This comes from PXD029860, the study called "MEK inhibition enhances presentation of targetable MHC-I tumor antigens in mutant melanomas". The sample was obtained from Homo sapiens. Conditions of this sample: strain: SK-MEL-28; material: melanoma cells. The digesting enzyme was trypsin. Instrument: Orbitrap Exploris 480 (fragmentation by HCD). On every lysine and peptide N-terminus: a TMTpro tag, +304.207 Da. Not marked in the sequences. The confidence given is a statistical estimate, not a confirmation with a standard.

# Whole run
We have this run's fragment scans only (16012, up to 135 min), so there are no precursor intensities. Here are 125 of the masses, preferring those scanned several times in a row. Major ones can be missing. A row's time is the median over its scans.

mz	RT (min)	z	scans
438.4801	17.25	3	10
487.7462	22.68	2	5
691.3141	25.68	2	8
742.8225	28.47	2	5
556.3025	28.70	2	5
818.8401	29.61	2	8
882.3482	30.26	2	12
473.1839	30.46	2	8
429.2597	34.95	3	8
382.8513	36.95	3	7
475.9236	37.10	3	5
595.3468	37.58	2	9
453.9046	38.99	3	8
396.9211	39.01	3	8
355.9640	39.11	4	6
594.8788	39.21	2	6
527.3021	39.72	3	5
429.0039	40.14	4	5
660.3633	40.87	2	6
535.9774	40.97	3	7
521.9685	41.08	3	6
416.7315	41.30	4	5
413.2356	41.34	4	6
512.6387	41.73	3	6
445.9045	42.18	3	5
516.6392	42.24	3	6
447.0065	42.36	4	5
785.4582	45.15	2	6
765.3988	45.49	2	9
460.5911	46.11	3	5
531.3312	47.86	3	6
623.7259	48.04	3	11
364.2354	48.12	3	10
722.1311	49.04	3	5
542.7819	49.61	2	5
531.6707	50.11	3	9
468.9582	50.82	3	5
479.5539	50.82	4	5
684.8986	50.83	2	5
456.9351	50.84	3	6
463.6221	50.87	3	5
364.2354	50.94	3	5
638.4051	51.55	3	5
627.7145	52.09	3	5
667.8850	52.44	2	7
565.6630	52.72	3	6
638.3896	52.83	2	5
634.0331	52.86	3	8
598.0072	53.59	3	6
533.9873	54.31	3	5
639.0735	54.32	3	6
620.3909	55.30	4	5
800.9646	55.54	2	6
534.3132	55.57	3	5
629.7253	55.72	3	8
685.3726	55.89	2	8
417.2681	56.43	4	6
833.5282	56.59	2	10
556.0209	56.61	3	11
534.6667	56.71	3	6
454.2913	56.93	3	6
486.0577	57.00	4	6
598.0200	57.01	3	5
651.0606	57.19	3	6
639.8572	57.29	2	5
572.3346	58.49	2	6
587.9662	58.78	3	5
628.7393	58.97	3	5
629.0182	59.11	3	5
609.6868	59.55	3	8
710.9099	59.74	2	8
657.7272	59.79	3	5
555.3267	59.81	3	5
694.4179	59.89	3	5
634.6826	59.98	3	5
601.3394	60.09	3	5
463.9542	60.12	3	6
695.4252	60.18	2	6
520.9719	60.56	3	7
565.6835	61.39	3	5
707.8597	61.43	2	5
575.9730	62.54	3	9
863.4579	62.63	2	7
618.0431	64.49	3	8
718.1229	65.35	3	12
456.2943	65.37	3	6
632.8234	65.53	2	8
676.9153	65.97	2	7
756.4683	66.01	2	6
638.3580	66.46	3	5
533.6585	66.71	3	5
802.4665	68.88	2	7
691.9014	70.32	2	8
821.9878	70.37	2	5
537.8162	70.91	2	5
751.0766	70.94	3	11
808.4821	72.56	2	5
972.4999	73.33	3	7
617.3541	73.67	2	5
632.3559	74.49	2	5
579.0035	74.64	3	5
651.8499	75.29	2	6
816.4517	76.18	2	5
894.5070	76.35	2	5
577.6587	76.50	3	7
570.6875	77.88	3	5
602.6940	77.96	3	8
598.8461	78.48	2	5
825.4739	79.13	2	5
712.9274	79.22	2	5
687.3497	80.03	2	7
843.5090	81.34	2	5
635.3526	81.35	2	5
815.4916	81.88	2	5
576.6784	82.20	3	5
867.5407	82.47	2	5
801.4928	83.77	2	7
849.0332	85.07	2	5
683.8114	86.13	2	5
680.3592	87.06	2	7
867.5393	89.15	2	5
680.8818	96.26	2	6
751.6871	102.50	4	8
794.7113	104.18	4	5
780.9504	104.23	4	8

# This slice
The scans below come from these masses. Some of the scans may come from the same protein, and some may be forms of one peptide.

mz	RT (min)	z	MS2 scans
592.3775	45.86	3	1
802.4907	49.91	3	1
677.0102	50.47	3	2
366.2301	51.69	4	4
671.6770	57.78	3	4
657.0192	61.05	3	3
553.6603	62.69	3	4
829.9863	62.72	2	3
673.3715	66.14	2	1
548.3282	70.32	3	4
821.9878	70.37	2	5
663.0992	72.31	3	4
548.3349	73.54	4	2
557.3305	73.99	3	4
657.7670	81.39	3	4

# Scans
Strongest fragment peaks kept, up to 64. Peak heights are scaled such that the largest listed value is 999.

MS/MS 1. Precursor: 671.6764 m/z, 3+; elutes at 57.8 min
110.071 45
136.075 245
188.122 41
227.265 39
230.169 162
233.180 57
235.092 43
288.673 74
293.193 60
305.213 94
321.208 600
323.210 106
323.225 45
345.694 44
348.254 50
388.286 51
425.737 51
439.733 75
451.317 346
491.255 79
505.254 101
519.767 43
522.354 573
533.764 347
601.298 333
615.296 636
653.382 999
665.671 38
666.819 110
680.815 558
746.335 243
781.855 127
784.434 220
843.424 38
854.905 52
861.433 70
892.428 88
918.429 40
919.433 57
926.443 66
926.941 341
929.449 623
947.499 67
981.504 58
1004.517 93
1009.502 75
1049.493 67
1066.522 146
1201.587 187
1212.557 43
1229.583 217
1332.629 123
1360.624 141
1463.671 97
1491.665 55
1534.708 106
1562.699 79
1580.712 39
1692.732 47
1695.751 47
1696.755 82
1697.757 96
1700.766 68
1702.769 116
Call: RDNSTMGYMMAK
P(correct): 0.99
Alternatives: none
Protein: Heat shock protein HSP 90-beta (HSP90AB1, P08238) (or a close relative)
Peak labels: [(136.075, "Imm-Y"), (288.673, "b2^2"), (305.213, "whole tag"), (345.694, "b3^2"), (439.733, "b5^2"), (451.317, "y1"), (505.254, "b6^2"), (522.354, "y2"), (533.764, "b7^2"), (615.296, "b8^2"), (665.671, "prec-H2O^3"), (680.815, "b9^2"), (746.335, "b10^2"), (781.855, "b11^2"), (784.434, "y4"), (861.433, "b5-NH3"), (947.499, "y5"), (981.504, "a6"), (1004.517, "y6"), (1009.502, "b6"), (1049.493, "b7-NH3"), (1066.522, "b7"), (1201.587, "a8"), (1212.557, "b8-NH3"), (1229.583, "b8"), (1332.629, "a9"), (1360.624, "b9"), (1463.671, "a10"), (1491.665, "b10"), (1534.708, "y11-H2O"), (1562.699, "b11")]

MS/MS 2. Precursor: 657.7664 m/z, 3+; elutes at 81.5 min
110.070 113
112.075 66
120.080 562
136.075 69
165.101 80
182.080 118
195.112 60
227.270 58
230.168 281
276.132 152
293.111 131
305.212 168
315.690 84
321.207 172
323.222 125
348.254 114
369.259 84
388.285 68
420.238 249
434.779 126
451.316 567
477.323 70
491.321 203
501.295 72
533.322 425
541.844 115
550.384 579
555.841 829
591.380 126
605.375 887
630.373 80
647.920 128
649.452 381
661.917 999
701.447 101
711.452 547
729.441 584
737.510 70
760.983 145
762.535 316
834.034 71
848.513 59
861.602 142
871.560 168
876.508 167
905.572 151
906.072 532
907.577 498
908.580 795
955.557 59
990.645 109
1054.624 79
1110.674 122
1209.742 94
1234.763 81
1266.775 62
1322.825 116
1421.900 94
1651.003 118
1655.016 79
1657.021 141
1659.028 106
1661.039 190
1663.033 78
Call: KMLEVLVVK
P(correct): 0.99
Alternatives: none
Protein: Transient receptor potential cation channel subfamily M member 2 (TRPM2, O94759)
Peak labels: [(305.212, "whole tag"), (369.259, "b1^2"), (434.779, "b2^2"), (451.316, "y1"), (491.321, "b3^2"), (550.384, "y2"), (555.841, "b4^2"), (605.375, "b5^2"), (649.452, "y3"), (661.917, "b6^2"), (711.452, "b7^2"), (737.510, "b1"), (760.983, "b8^2"), (762.535, "y4"), (861.602, "y5"), (990.645, "y6"), (1110.674, "b4"), (1209.742, "b5"), (1234.763, "y8"), (1322.825, "b6"), (1421.900, "b7")]

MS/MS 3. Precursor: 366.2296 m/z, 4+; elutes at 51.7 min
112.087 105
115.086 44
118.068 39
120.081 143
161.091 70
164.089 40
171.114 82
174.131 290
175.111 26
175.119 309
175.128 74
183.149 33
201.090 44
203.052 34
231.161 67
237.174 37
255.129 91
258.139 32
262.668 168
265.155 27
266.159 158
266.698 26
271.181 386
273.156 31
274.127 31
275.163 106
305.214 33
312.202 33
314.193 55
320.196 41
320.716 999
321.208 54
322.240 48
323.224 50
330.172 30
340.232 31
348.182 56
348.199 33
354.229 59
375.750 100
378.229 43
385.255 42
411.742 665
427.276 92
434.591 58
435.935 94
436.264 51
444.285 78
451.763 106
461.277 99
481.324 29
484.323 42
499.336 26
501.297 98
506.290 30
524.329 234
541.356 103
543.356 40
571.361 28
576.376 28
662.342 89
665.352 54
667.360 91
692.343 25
Call: RVFDVPIRR
P(correct): 0.99
Alternatives: none
Protein: F-box only protein 3 (FBXO3, Q9UK99)
Peak labels: [(112.087, "Imm-R-NH3"), (120.081, "Imm-F"), (175.119, "y1"), (231.161, "b1^2"), (262.668, "y4-NH3^2"), (271.181, "y4^2"), (305.214, "whole tag"), (312.202, "y5-NH3^2"), (314.193, "y2-NH3"), (320.716, "y5^2"), (354.229, "b3^2"), (378.229, "y6^2"), (411.742, "b4^2"), (427.276, "y3-NH3"), (451.763, "y7^2"), (461.277, "b5^2"), (501.297, "y8^2"), (524.329, "y4-NH3"), (541.356, "y4"), (543.356, "b2-NH3")]

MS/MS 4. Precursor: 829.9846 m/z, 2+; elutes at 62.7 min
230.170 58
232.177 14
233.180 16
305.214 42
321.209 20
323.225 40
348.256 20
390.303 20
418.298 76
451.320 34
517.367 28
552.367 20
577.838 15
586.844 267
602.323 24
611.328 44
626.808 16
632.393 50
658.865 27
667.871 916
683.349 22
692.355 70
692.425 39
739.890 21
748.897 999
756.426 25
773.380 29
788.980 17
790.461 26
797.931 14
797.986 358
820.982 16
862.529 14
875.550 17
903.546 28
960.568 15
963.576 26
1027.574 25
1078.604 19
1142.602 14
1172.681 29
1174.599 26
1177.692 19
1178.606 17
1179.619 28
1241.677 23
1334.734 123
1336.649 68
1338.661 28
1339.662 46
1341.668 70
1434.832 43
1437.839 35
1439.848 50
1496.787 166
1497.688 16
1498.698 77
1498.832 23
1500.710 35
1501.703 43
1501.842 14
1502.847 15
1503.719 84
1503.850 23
Call: LVDTGIGM[Oxidation]TK
P(correct): 0.65
Alternatives: IVDTGIGM[Oxidation]TK [0.25]
The I/L forms fit the peaks equally well.
Protein: Heat shock protein HSP 90-beta (HSP90AB1, P08238) (or a close relative)
Peak labels, assuming the first: [(305.214, "whole tag"), (390.303, "a1"), (418.298, "b1"), (451.320, "y1"), (517.367, "b2"), (552.367, "y2"), (632.393, "b3"), (692.425, "y4-CH4SO"), (756.426, "y4"), (790.461, "b5"), (797.986, "prec-CH4SO^2"), (820.982, "prec-H2O^2"), (862.529, "y6-CH4SO"), (875.550, "a6"), (903.546, "b6"), (960.568, "b7"), (963.576, "y7-CH4SO"), (1027.574, "y7"), (1078.604, "y8-CH4SO"), (1142.602, "y8"), (1241.677, "y9")]

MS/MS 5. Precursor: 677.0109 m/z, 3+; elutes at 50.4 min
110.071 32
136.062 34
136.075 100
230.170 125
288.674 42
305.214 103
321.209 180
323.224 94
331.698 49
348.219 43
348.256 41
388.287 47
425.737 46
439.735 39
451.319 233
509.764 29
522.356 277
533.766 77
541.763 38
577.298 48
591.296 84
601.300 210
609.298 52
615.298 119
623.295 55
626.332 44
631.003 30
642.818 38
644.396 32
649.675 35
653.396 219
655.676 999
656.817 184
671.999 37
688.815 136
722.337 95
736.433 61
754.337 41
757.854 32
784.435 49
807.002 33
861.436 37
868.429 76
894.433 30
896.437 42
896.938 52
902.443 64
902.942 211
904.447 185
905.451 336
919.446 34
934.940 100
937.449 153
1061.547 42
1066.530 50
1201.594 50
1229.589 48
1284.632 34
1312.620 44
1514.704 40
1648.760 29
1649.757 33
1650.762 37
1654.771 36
Against scan 1, this peptide measures about 16.00 Da heavier. Recurring here: that scan's b2^2, b5^2, b7, b7^2, b8, b8^2, y1 and y2. Moved by the same mass, divided by the ion's charge: scan 1's b9^2 to 688.815, b10^2 to 754.337.
Call: RDNSTMGYM[Oxidation]MAK
P(correct): 0.75
Alternatives: RDNSTM[Oxidation]GYMMAK [0.25]
Same sequence; the site is what is uncertain.
Protein: Heat shock protein HSP 90-beta (HSP90AB1, P08238) (or a close relative)
Peak labels, assuming the first: [(136.075, "Imm-Y"), (288.674, "b2^2"), (305.214, "whole tag"), (439.735, "b5^2"), (451.319, "y1"), (522.356, "y2"), (533.766, "b7^2"), (615.298, "b8^2"), (653.396, "y3"), (655.676, "prec-CH4SO^3"), (688.815, "b9^2"), (736.433, "y4-CH4SO"), (754.337, "b10^2"), (861.436, "b5-NH3"), (1066.530, "b7"), (1201.594, "a8"), (1229.589, "b8"), (1312.620, "b9-CH4SO"), (1514.704, "b11-CH4SO")]

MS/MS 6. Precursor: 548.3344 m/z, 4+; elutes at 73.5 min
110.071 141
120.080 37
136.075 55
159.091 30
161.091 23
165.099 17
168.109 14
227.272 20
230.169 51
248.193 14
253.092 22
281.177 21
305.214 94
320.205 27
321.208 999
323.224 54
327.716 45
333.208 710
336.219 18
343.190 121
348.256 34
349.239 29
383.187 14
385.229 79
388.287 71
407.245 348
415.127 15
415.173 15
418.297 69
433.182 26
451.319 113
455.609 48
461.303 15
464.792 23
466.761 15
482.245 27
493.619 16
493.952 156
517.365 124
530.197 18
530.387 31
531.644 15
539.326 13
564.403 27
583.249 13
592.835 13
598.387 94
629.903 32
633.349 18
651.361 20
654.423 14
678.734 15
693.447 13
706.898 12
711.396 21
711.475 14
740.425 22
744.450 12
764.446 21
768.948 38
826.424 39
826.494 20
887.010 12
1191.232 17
Call: IVHDYKDIFK
P(correct): 0.99
Alternatives: none
Protein: Histone acetyltransferase p300 (EP300, Q09472)
Peak labels: [(110.071, "Imm-H"), (120.080, "Imm-F"), (136.075, "Imm-Y"), (305.214, "whole tag"), (327.716, "b3^2"), (385.229, "b4^2"), (418.297, "b1"), (451.319, "y1"), (455.609, "b6^3"), (466.761, "b5^2"), (493.952, "b7^3"), (517.365, "b2"), (531.644, "b8^3"), (598.387, "y2"), (629.903, "y5^2"), (654.423, "b3"), (711.396, "int DYK"), (711.475, "y3"), (740.425, "b7^2"), (768.948, "y7^2"), (826.424, "int DYKD"), (826.494, "y4"), (887.010, "y9^2")]

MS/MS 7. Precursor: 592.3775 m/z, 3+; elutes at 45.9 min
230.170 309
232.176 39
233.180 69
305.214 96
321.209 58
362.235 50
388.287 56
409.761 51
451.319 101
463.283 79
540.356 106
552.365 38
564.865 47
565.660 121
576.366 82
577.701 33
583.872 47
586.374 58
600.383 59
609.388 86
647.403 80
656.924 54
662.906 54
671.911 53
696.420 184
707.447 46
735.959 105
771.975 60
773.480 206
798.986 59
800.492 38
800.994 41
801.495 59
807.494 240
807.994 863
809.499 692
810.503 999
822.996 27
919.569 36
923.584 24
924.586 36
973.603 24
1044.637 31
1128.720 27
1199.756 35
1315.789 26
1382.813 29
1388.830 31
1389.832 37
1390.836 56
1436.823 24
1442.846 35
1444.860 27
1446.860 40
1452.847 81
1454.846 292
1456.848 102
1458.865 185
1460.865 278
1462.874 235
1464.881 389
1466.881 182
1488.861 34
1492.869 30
Call: GTIAKSGTK
P(correct): 0.99
Alternatives: none
Protein: Heat shock protein HSP 90-beta (HSP90AB1, P08238) (or a close relative)
Peak labels: [(305.214, "whole tag"), (362.235, "b1"), (451.319, "y1"), (463.283, "b2"), (540.356, "b5^2"), (552.365, "y2"), (564.865, "y5^2"), (576.366, "b3"), (583.872, "b6^2"), (586.374, "prec-H2O^3"), (600.383, "y6^2"), (609.388, "y3"), (647.403, "b4"), (656.924, "y7^2"), (662.906, "b8^2"), (696.420, "y4"), (707.447, "y8^2"), (1128.720, "y5"), (1199.756, "y6")]

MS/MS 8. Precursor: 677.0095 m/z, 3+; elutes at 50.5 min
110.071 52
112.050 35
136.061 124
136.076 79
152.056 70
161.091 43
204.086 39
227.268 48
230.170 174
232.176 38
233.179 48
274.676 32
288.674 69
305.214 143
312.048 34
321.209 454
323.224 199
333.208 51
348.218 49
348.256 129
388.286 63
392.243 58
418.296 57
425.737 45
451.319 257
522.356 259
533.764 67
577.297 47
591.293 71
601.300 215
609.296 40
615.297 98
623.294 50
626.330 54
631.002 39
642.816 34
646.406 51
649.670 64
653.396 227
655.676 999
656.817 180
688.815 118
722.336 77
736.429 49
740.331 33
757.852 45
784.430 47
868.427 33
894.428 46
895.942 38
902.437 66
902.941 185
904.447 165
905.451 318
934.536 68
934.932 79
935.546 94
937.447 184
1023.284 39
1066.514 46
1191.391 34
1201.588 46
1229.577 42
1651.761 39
Against scan 1, this peptide measures about 16.00 Da heavier. The peaks in common include that scan's b2^2, b7, b7^2, b8, b8^2, y1 and y2. Shifted by that mass, divided by the ion's charge: that scan's b9^2 to 688.815.
Call: RDNSTMGYM[Oxidation]MAK
P(correct): 0.90
Alternatives: RDNSTM[Oxidation]GYMMAK [0.05]
Same sequence; the site is what is uncertain.
Protein: Heat shock protein HSP 90-beta (HSP90AB1, P08238) (or a close relative)
Peak labels, assuming the first: [(136.076, "Imm-Y"), (288.674, "b2^2"), (305.214, "whole tag"), (451.319, "y1"), (522.356, "y2"), (533.764, "b7^2"), (615.297, "b8^2"), (653.396, "y3"), (655.676, "prec-CH4SO^3"), (688.815, "b9^2"), (736.429, "y4-CH4SO"), (1066.514, "b7"), (1201.588, "a8"), (1229.577, "b8")]

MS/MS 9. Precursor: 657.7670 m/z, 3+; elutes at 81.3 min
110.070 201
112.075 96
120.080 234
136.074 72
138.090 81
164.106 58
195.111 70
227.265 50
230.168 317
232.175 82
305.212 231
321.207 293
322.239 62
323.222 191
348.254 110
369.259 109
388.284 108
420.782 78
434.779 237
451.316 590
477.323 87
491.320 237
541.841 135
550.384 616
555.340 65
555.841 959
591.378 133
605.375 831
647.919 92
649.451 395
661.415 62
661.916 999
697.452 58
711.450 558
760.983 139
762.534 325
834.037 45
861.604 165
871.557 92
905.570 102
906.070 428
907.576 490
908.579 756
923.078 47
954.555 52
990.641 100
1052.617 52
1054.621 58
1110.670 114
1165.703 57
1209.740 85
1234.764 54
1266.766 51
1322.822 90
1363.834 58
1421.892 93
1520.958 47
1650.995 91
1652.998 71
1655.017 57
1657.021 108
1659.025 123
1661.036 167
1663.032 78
Same precursor as scan 2 and at about the same time. Shared peaks include that scan's b8^2, y1, y2, y3, y4, y5, y6 and y8.
Call: KMLEVLVVK
P(correct): 0.99
Alternatives: none
Protein: Transient receptor potential cation channel subfamily M member 2 (TRPM2, O94759)
Peak labels: [(305.212, "whole tag"), (369.259, "b1^2"), (434.779, "b2^2"), (451.316, "y1"), (491.320, "b3^2"), (550.384, "y2"), (555.841, "b4^2"), (605.375, "b5^2"), (649.451, "y3"), (661.916, "b6^2"), (711.450, "b7^2"), (760.983, "b8^2"), (762.534, "y4"), (861.604, "y5"), (990.641, "y6"), (1110.670, "b4"), (1209.740, "b5"), (1234.764, "y8"), (1322.822, "b6"), (1421.892, "b7"), (1520.958, "b8")]

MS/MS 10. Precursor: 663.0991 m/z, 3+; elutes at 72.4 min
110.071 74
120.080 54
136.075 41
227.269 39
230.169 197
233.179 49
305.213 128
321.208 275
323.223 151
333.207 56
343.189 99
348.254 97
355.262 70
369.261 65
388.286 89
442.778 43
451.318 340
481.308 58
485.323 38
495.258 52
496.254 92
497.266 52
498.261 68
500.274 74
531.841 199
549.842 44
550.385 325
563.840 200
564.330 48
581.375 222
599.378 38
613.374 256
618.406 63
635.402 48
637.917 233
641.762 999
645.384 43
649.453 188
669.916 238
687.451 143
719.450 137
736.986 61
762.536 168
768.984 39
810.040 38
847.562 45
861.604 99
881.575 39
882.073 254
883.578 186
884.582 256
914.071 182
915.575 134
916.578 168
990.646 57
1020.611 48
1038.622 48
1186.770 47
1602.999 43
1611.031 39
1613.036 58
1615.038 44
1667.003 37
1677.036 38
Compared with scan 9, this peptide measures about 16.00 Da heavier. Recurring here: scan 9's b1^2, y1, y2, y3, y4, y5 and y6. Shifted by that mass, divided by the ion's charge: that scan's b2^2 to 442.778, b4^2 to 563.840, b5^2 to 613.374, b6^2 to 669.916, b7^2 to 719.450.
Call: KM[Oxidation]LEVLVVK
P(correct): 0.99
Alternatives: none
Protein: Transient receptor potential cation channel subfamily M member 2 (TRPM2, O94759)
Peak labels: [(305.213, "whole tag"), (369.261, "b1^2"), (442.778, "b2^2"), (451.318, "y1"), (550.385, "y2"), (563.840, "b4^2"), (613.374, "b5^2"), (641.762, "prec-CH4SO^3"), (649.453, "y3"), (669.916, "b6^2"), (719.450, "b7^2"), (762.536, "y4"), (768.984, "b8^2"), (861.604, "y5"), (990.646, "y6"), (1186.770, "y8-CH4SO")]

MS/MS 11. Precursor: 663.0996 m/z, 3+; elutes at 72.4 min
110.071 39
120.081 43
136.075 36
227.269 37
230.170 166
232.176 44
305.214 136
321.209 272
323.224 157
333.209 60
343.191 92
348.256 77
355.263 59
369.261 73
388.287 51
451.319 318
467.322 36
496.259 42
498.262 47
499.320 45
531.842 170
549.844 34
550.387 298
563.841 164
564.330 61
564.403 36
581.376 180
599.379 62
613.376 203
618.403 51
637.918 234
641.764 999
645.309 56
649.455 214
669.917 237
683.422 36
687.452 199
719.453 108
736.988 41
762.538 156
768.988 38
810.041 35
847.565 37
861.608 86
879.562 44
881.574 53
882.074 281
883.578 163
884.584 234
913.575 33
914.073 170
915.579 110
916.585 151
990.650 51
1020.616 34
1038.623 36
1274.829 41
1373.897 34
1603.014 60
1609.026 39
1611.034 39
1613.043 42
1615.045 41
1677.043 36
Same precursor as scan 10 and at about the same time. The peaks in common include scan 10's b7^2, b8^2, y1, y2, y3, y4, y5 and y6.
Call: KM[Oxidation]LEVLVVK
P(correct): 0.99
Alternatives: none
Protein: Transient receptor potential cation channel subfamily M member 2 (TRPM2, O94759)
Peak labels: [(305.214, "whole tag"), (369.261, "b1^2"), (451.319, "y1"), (499.320, "b3^2"), (550.387, "y2"), (563.841, "b4^2"), (613.376, "b5^2"), (641.764, "prec-CH4SO^3"), (649.455, "y3"), (669.917, "b6^2"), (719.453, "b7^2"), (762.538, "y4"), (768.988, "b8^2"), (861.608, "y5"), (990.650, "y6"), (1274.829, "b6-CH4SO"), (1373.897, "b7-CH4SO")]

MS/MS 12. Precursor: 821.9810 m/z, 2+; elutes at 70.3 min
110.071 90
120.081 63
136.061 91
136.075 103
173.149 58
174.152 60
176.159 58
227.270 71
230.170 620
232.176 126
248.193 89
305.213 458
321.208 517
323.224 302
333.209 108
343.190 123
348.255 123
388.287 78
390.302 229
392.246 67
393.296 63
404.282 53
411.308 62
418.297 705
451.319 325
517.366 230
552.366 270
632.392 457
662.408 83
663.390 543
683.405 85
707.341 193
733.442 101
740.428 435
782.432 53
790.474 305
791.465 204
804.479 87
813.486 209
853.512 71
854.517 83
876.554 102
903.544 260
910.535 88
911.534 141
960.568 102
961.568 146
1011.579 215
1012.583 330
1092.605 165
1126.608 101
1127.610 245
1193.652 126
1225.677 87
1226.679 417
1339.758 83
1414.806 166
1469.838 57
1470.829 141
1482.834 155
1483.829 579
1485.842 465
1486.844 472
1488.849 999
Call: LVDTGIGMTK
P(correct): 0.65
Alternatives: IVDTGIGMTK [0.25]
The I/L forms fit the peaks equally well.
Protein: Heat shock protein HSP 90-beta (HSP90AB1, P08238) (or a close relative)
Peak labels, assuming the first: [(305.213, "whole tag"), (390.302, "a1"), (418.297, "b1"), (451.319, "y1"), (517.366, "b2"), (552.366, "y2"), (632.392, "b3"), (683.405, "y3"), (733.442, "b4"), (740.428, "y4"), (853.512, "y5"), (903.544, "b6"), (910.535, "y6"), (960.568, "b7"), (1011.579, "y7"), (1126.608, "y8"), (1225.677, "y9")]

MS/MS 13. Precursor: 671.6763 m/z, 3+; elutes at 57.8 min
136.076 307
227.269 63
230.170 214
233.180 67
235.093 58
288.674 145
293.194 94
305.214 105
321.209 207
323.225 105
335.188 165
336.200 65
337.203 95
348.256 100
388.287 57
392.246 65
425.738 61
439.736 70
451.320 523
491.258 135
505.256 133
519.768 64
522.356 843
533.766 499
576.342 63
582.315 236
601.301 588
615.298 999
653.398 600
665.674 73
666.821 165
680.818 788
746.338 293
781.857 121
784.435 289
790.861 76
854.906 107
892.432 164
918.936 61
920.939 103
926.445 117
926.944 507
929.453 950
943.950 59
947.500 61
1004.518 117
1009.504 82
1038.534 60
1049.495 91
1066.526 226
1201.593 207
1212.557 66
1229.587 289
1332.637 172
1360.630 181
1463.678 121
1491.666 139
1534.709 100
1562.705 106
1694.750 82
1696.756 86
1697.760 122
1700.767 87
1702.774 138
Same precursor as scan 1 and at about the same time. The peaks in common include scan 1's b10^2, b11, b11^2, y1, y2, y4, y5 and y6.
Call: RDNSTMGYMMAK
P(correct): 0.99
Alternatives: none
Protein: Heat shock protein HSP 90-beta (HSP90AB1, P08238) (or a close relative)
Peak labels: [(136.076, "Imm-Y"), (288.674, "b2^2"), (305.214, "whole tag"), (439.736, "b5^2"), (451.320, "y1"), (505.256, "b6^2"), (522.356, "y2"), (533.766, "b7^2"), (576.342, "b2"), (615.298, "b8^2"), (653.398, "y3"), (665.674, "prec-H2O^3"), (680.818, "b9^2"), (746.338, "b10^2"), (781.857, "b11^2"), (784.435, "y4"), (947.500, "y5"), (1004.518, "y6"), (1009.504, "b6"), (1038.534, "a7"), (1049.495, "b7-NH3"), (1066.526, "b7"), (1201.593, "a8"), (1212.557, "b8-NH3"), (1229.587, "b8"), (1332.637, "a9"), (1360.630, "b9"), (1463.678, "a10"), (1491.666, "b10"), (1534.709, "y11-H2O"), (1562.705, "b11")]

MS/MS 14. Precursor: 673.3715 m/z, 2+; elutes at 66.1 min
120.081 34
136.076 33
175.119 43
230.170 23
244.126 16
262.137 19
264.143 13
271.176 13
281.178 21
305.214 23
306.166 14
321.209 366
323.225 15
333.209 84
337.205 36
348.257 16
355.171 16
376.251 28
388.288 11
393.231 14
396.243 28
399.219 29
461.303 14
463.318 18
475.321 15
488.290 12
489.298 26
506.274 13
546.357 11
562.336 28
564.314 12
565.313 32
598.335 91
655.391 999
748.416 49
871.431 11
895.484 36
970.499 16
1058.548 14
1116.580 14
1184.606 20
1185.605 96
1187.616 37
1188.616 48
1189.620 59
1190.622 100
Call: AVASDFYLR
P(correct): 0.99
Alternatives: none
Protein: Protein mago nashi homolog 2 (MAGOHB, Q96A72)
Peak labels: [(120.081, "Imm-F"), (136.076, "Imm-Y"), (175.119, "y1"), (271.176, "y2-NH3"), (305.214, "whole tag"), (348.257, "a1"), (376.251, "b1"), (475.321, "b2"), (546.357, "b3"), (598.335, "y4"), (748.416, "b5"), (871.431, "y7"), (895.484, "b6"), (970.499, "y8"), (1058.548, "b7")]

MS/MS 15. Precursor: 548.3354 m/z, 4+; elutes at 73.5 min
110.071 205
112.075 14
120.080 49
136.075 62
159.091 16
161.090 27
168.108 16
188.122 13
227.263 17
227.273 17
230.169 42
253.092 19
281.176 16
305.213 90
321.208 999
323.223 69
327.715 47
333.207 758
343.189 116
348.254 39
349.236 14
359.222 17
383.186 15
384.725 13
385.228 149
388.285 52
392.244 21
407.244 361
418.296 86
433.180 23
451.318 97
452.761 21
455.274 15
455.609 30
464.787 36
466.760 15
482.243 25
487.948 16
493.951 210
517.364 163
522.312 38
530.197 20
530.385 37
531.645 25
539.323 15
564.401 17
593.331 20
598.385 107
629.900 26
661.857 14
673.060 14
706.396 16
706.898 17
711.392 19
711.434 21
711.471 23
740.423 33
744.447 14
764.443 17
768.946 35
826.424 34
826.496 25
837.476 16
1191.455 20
Same precursor as scan 6 and at about the same time. Recurring here: that scan's b7^3, b8^3, y1, y2, y3, y4, y5^2 and y7^2.
Call: IVHDYKDIFK
P(correct): 0.99
Alternatives: none
Protein: Histone acetyltransferase p300 (EP300, Q09472)
Peak labels: [(110.071, "Imm-H"), (120.080, "Imm-F"), (136.075, "Imm-Y"), (305.213, "whole tag"), (327.715, "b3^2"), (385.228, "b4^2"), (418.296, "b1"), (451.318, "y1"), (455.609, "b6^3"), (466.760, "b5^2"), (493.951, "b7^3"), (517.364, "b2"), (531.645, "b8^3"), (598.385, "y2"), (629.900, "y5^2"), (711.392, "int DYK"), (711.434, "y6^2"), (711.471, "y3"), (740.423, "b7^2"), (768.946, "y7^2"), (826.424, "int DYKD"), (826.496, "y4"), (837.476, "y8^2")]

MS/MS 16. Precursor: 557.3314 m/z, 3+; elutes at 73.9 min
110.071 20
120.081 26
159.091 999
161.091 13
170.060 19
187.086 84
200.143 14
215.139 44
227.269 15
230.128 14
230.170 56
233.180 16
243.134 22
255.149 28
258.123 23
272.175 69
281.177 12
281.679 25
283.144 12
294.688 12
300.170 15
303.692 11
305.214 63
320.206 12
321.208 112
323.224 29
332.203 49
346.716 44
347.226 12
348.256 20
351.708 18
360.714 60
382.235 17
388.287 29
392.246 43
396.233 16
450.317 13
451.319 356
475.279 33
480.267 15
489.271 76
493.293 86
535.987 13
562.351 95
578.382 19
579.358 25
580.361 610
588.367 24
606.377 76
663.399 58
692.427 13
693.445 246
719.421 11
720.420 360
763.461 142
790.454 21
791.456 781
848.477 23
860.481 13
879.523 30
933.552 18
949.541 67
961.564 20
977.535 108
Call: no peptide assigned

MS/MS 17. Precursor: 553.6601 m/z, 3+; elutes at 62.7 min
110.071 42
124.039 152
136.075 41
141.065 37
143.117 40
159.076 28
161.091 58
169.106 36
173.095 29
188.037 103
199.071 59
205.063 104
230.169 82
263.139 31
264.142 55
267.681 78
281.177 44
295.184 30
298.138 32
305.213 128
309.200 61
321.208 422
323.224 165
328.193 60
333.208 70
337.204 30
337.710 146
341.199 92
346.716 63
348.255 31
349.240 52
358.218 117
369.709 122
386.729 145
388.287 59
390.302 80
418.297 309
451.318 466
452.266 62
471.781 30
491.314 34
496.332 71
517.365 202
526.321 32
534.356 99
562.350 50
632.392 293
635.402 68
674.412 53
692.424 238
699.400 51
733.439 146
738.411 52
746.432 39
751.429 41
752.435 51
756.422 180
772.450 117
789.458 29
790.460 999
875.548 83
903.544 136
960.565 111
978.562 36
Call: LVDTGIGM[Oxidation]TK
P(correct): 0.70
Alternatives: IVDTGIGM[Oxidation]TK [0.25]
The I/L forms fit the peaks equally well.
Protein: Heat shock protein HSP 90-beta (HSP90AB1, P08238) (or a close relative)
Peak labels, assuming the first: [(141.065, "int TG-H2O"), (159.076, "int TG"), (205.063, "int GM[Oxidation]"), (267.681, "y2-H2O^2"), (305.213, "whole tag"), (341.199, "y3-H2O^2"), (369.709, "y4-H2O^2"), (390.302, "a1"), (418.297, "b1"), (451.318, "y1"), (517.365, "b2"), (534.356, "y2-H2O"), (632.392, "b3"), (635.402, "y3-CH4SO"), (692.424, "y4-CH4SO"), (699.400, "y3"), (733.439, "b4"), (738.411, "y4-H2O"), (756.422, "y4"), (772.450, "b5-H2O"), (790.460, "b5"), (875.548, "a6"), (903.544, "b6"), (960.565, "b7")]

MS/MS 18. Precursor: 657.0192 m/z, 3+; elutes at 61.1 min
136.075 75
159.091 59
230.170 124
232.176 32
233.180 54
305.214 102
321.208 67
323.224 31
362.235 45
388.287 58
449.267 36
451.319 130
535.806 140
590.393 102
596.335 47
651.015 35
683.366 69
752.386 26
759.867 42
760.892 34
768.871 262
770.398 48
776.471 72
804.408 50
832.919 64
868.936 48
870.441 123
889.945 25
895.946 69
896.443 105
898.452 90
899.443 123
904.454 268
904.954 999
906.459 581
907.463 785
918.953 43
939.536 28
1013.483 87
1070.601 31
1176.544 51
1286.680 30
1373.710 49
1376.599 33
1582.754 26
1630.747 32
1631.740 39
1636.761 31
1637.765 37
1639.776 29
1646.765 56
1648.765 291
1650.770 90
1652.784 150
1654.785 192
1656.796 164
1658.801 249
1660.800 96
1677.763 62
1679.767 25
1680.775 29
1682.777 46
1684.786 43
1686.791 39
Call: GSFSSENYWRK
P(correct): 0.99
Alternatives: none
Protein: RNA demethylase ALKBH5 (ALKBH5, Q6P6C2)
Peak labels: [(136.075, "Imm-Y"), (159.091, "Imm-W"), (305.214, "whole tag"), (362.235, "b1"), (449.267, "b2"), (451.319, "y1"), (535.806, "y5^2"), (590.393, "y2-NH3"), (596.335, "b3"), (651.015, "prec-H2O^3"), (683.366, "b4"), (752.386, "b5-H2O"), (759.867, "b10^2"), (760.892, "y9^2"), (770.398, "b5"), (776.471, "y3-NH3"), (804.408, "y10^2"), (899.443, "b6"), (939.536, "y4-NH3"), (1013.483, "b7"), (1070.601, "y5"), (1176.544, "b8"), (1286.680, "y7"), (1373.710, "y8")]

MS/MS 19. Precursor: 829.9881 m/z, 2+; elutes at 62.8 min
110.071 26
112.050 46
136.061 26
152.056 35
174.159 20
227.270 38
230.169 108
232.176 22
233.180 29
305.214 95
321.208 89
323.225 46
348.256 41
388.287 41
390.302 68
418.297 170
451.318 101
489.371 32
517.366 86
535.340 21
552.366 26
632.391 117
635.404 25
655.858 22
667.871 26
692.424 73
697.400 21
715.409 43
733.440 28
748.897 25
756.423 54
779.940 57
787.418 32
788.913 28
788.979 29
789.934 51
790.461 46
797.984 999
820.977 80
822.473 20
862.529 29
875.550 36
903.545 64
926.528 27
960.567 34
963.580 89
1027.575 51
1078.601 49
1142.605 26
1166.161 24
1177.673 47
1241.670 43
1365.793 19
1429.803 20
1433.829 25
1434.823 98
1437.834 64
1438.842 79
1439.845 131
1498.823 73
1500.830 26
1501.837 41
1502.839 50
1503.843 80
Call: LVDTGIGM[Oxidation]TK
P(correct): 0.70
Alternatives: IVDTGIGM[Oxidation]TK [0.25]
The I/L forms fit the peaks equally well.
Protein: Heat shock protein HSP 90-beta (HSP90AB1, P08238) (or a close relative)
Peak labels, assuming the first: [(305.214, "whole tag"), (390.302, "a1"), (418.297, "b1"), (451.318, "y1"), (489.371, "a2"), (517.366, "b2"), (535.340, "y2-NH3"), (552.366, "y2"), (632.391, "b3"), (635.404, "y3-CH4SO"), (692.424, "y4-CH4SO"), (733.440, "b4"), (756.423, "y4"), (790.461, "b5"), (797.984, "prec-CH4SO^2"), (820.977, "prec-H2O^2"), (862.529, "y6-CH4SO"), (875.550, "a6"), (903.545, "b6"), (926.528, "y6"), (960.567, "b7"), (963.580, "y7-CH4SO"), (1027.575, "y7"), (1078.601, "y8-CH4SO"), (1142.605, "y8"), (1177.673, "y9-CH4SO"), (1241.670, "y9")]

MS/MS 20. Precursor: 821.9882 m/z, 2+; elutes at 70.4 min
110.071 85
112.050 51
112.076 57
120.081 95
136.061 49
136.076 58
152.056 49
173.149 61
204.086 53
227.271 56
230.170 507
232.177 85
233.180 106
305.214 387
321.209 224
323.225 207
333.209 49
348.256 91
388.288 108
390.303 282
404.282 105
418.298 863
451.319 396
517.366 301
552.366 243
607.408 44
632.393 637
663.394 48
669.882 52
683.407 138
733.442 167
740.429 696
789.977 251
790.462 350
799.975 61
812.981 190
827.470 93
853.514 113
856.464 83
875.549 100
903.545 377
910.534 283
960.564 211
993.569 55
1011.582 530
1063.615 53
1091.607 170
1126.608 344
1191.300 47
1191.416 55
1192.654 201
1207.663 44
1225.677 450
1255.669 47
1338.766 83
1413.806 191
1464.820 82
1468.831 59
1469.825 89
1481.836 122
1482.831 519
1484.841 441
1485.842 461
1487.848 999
Call: LVDTGIGMTK
P(correct): 0.70
Alternatives: IVDTGIGMTK [0.25]
The I/L forms fit the peaks equally well.
Protein: Heat shock protein HSP 90-beta (HSP90AB1, P08238) (or a close relative)
Peak labels, assuming the first: [(305.214, "whole tag"), (390.303, "a1"), (418.298, "b1"), (451.319, "y1"), (517.366, "b2"), (552.366, "y2"), (632.393, "b3"), (683.407, "y3"), (733.442, "b4"), (740.429, "y4"), (790.462, "b5"), (812.981, "prec-H2O^2"), (853.514, "y5"), (875.549, "a6"), (903.545, "b6"), (910.534, "y6"), (960.564, "b7"), (993.569, "y7-H2O"), (1011.582, "y7"), (1063.615, "a8"), (1091.607, "b8"), (1126.608, "y8"), (1192.654, "b9"), (1207.663, "y9-H2O"), (1225.677, "y9")]

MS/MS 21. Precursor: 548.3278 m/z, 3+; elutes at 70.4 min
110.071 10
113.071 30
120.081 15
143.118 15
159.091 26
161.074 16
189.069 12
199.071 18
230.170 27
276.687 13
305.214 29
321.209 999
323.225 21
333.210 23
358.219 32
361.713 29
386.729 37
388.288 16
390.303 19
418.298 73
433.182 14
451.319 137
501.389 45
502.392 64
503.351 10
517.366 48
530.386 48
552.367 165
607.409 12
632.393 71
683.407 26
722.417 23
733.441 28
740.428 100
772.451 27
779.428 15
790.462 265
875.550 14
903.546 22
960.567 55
Call: LVDTGIGMTK
P(correct): 0.70
Alternatives: IVDTGIGMTK [0.25]
The I/L forms fit the peaks equally well.
Protein: Heat shock protein HSP 90-beta (HSP90AB1, P08238) (or a close relative)
Peak labels, assuming the first: [(161.074, "int GM-CO"), (189.069, "int GM"), (276.687, "y2^2"), (305.214, "whole tag"), (361.713, "y4-H2O^2"), (390.303, "a1"), (418.298, "b1"), (451.319, "y1"), (517.366, "b2"), (552.367, "y2"), (632.393, "b3"), (683.407, "y3"), (722.417, "y4-H2O"), (733.441, "b4"), (740.428, "y4"), (772.451, "b5-H2O"), (790.462, "b5"), (875.550, "a6"), (903.546, "b6"), (960.567, "b7")]

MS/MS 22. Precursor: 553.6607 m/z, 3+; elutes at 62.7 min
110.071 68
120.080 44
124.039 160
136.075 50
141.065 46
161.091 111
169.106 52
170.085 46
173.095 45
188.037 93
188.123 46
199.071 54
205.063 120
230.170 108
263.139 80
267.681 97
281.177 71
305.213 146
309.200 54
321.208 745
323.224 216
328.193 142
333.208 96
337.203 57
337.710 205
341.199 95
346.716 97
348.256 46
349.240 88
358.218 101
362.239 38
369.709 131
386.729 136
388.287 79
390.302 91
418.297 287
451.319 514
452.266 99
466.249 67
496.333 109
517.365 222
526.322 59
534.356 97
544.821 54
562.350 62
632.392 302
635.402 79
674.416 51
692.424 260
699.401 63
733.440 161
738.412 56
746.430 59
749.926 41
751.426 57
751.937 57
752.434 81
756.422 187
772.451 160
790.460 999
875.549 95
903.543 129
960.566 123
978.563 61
Call: LVDTGIGM[Oxidation]TK
P(correct): 0.70
Alternatives: IVDTGIGM[Oxidation]TK [0.25]
The I/L forms fit the peaks equally well.
Protein: Heat shock protein HSP 90-beta (HSP90AB1, P08238) (or a close relative)
Peak labels, assuming the first: [(205.063, "int GM[Oxidation]"), (267.681, "y2-H2O^2"), (305.213, "whole tag"), (341.199, "y3-H2O^2"), (369.709, "y4-H2O^2"), (390.302, "a1"), (418.297, "b1"), (451.319, "y1"), (517.365, "b2"), (534.356, "y2-H2O"), (632.392, "b3"), (635.402, "y3-CH4SO"), (692.424, "y4-CH4SO"), (699.401, "y3"), (733.440, "b4"), (738.412, "y4-H2O"), (756.422, "y4"), (772.451, "b5-H2O"), (790.460, "b5"), (875.549, "a6"), (903.543, "b6"), (960.566, "b7")]

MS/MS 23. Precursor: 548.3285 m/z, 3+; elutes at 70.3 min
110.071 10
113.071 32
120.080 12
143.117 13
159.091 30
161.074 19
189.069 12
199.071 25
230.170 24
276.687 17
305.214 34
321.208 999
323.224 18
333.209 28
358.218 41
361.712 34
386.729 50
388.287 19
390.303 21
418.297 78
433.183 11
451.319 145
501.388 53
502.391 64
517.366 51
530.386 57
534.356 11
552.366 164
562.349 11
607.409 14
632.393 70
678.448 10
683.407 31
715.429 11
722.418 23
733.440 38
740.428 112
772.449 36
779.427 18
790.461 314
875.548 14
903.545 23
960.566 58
Call: LVDTGIGMTK
P(correct): 0.70
Alternatives: IVDTGIGMTK [0.25]
The I/L forms fit the peaks equally well.
Protein: Heat shock protein HSP 90-beta (HSP90AB1, P08238) (or a close relative)
Peak labels, assuming the first: [(161.074, "int GM-CO"), (189.069, "int GM"), (276.687, "y2^2"), (305.214, "whole tag"), (361.712, "y4-H2O^2"), (390.303, "a1"), (418.297, "b1"), (451.319, "y1"), (517.366, "b2"), (534.356, "y2-H2O"), (552.366, "y2"), (632.393, "b3"), (683.407, "y3"), (715.429, "b4-H2O"), (722.418, "y4-H2O"), (733.440, "b4"), (740.428, "y4"), (772.449, "b5-H2O"), (790.461, "b5"), (875.548, "a6"), (903.545, "b6"), (960.566, "b7")]

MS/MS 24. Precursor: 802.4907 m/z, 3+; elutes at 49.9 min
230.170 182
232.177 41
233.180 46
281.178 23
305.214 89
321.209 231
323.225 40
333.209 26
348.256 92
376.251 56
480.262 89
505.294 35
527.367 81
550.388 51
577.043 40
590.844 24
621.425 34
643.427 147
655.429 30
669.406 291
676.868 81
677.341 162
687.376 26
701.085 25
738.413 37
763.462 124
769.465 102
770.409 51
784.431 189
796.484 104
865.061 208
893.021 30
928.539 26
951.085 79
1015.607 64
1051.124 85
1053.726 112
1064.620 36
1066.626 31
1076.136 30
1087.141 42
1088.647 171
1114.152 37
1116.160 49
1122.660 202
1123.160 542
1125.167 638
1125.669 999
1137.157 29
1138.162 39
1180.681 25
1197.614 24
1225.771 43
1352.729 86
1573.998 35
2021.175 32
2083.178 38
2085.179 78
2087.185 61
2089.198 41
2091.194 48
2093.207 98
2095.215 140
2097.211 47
Call: AEADKNDKAVK
P(correct): 0.90
Alternatives: none
Protein: Heat shock protein HSP 90-beta (HSP90AB1, P08238) (or a close relative)
Peak labels: [(305.214, "whole tag"), (348.256, "a1"), (376.251, "b1"), (505.294, "b2"), (527.367, "y4^2"), (550.388, "y2"), (621.425, "y3"), (676.868, "b7^2"), (796.484, "prec-H2O^3"), (893.021, "b8^2"), (928.539, "b9^2"), (951.085, "y9^2"), (1015.607, "y10^2"), (1053.726, "y4"), (1352.729, "b7")]

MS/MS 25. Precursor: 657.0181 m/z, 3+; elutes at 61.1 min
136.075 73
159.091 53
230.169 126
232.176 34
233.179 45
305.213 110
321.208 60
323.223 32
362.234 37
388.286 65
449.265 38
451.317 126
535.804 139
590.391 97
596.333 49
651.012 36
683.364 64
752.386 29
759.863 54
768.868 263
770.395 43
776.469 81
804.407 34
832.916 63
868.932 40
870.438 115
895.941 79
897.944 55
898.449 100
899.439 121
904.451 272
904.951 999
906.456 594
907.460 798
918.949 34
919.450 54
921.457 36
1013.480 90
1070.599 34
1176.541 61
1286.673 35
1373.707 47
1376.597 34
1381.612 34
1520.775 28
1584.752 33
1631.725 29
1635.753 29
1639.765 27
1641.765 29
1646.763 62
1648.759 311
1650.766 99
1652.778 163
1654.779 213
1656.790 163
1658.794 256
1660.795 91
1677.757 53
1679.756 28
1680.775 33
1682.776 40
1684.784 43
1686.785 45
The same precursor as scan 18 and at about the same time. The peaks in common include that scan's b8, b10^2, y1, y5, y5^2, y7, y8 and y10^2.
Call: GSFSSENYWRK
P(correct): 0.99
Alternatives: none
Protein: RNA demethylase ALKBH5 (ALKBH5, Q6P6C2)
Peak labels: [(136.075, "Imm-Y"), (159.091, "Imm-W"), (305.213, "whole tag"), (362.234, "b1"), (449.265, "b2"), (451.317, "y1"), (535.804, "y5^2"), (590.391, "y2-NH3"), (596.333, "b3"), (651.012, "prec-H2O^3"), (683.364, "b4"), (752.386, "b5-H2O"), (759.863, "b10^2"), (770.395, "b5"), (776.469, "y3-NH3"), (804.407, "y10^2"), (899.439, "b6"), (1013.480, "b7"), (1070.599, "y5"), (1176.541, "b8"), (1286.673, "y7"), (1373.707, "y8"), (1520.775, "y9")]

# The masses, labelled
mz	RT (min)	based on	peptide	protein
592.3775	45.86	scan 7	GTIAKSGTK	HSP90AB1 (or a close relative)
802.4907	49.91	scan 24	AEADKNDKAVK	HSP90AB1 (or a close relative)
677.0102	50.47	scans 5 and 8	RDNSTMGYM[Oxidation]MAK (site uncertain)	HSP90AB1 (or a close relative)
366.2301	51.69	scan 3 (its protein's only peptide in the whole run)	RVFDVPIRR	FBXO3 (rests on one peptide)
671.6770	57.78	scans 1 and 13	RDNSTMGYMMAK	HSP90AB1 (or a close relative)
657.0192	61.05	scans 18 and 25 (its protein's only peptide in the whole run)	GSFSSENYWRK	ALKBH5 (rests on one peptide)
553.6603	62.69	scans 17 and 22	LVDTGIGM[Oxidation]TK (I or L uncertain)	HSP90AB1 (or a close relative)
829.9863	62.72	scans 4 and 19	LVDTGIGM[Oxidation]TK (I or L uncertain)	HSP90AB1 (or a close relative)
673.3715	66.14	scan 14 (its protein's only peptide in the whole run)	AVASDFYLR	MAGOHB (rests on one peptide)
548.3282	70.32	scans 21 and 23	LVDTGIGMTK (I or L uncertain)	HSP90AB1 (or a close relative)
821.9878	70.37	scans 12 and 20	LVDTGIGMTK (I or L uncertain)	HSP90AB1 (or a close relative)
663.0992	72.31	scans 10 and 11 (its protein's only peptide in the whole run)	KM[Oxidation]LEVLVVK	TRPM2 (rests on one peptide)
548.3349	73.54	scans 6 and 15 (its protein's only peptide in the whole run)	IVHDYKDIFK	EP300 (rests on one peptide)
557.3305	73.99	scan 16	unknown	-
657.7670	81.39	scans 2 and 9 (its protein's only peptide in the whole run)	KMLEVLVVK	TRPM2 (rests on one peptide)

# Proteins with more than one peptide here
- Scans 1, 4, 5, 7, 8, 12, 13, 17, 19, 20, 21, 22, 23 and 24: 4 peptides of Heat shock protein HSP 90-beta (HSP90AB1, P08238). These scans cover residues 86-95, 103-111, 612-623 and 642-652 of its 724 residues. Each could also come from a close relative.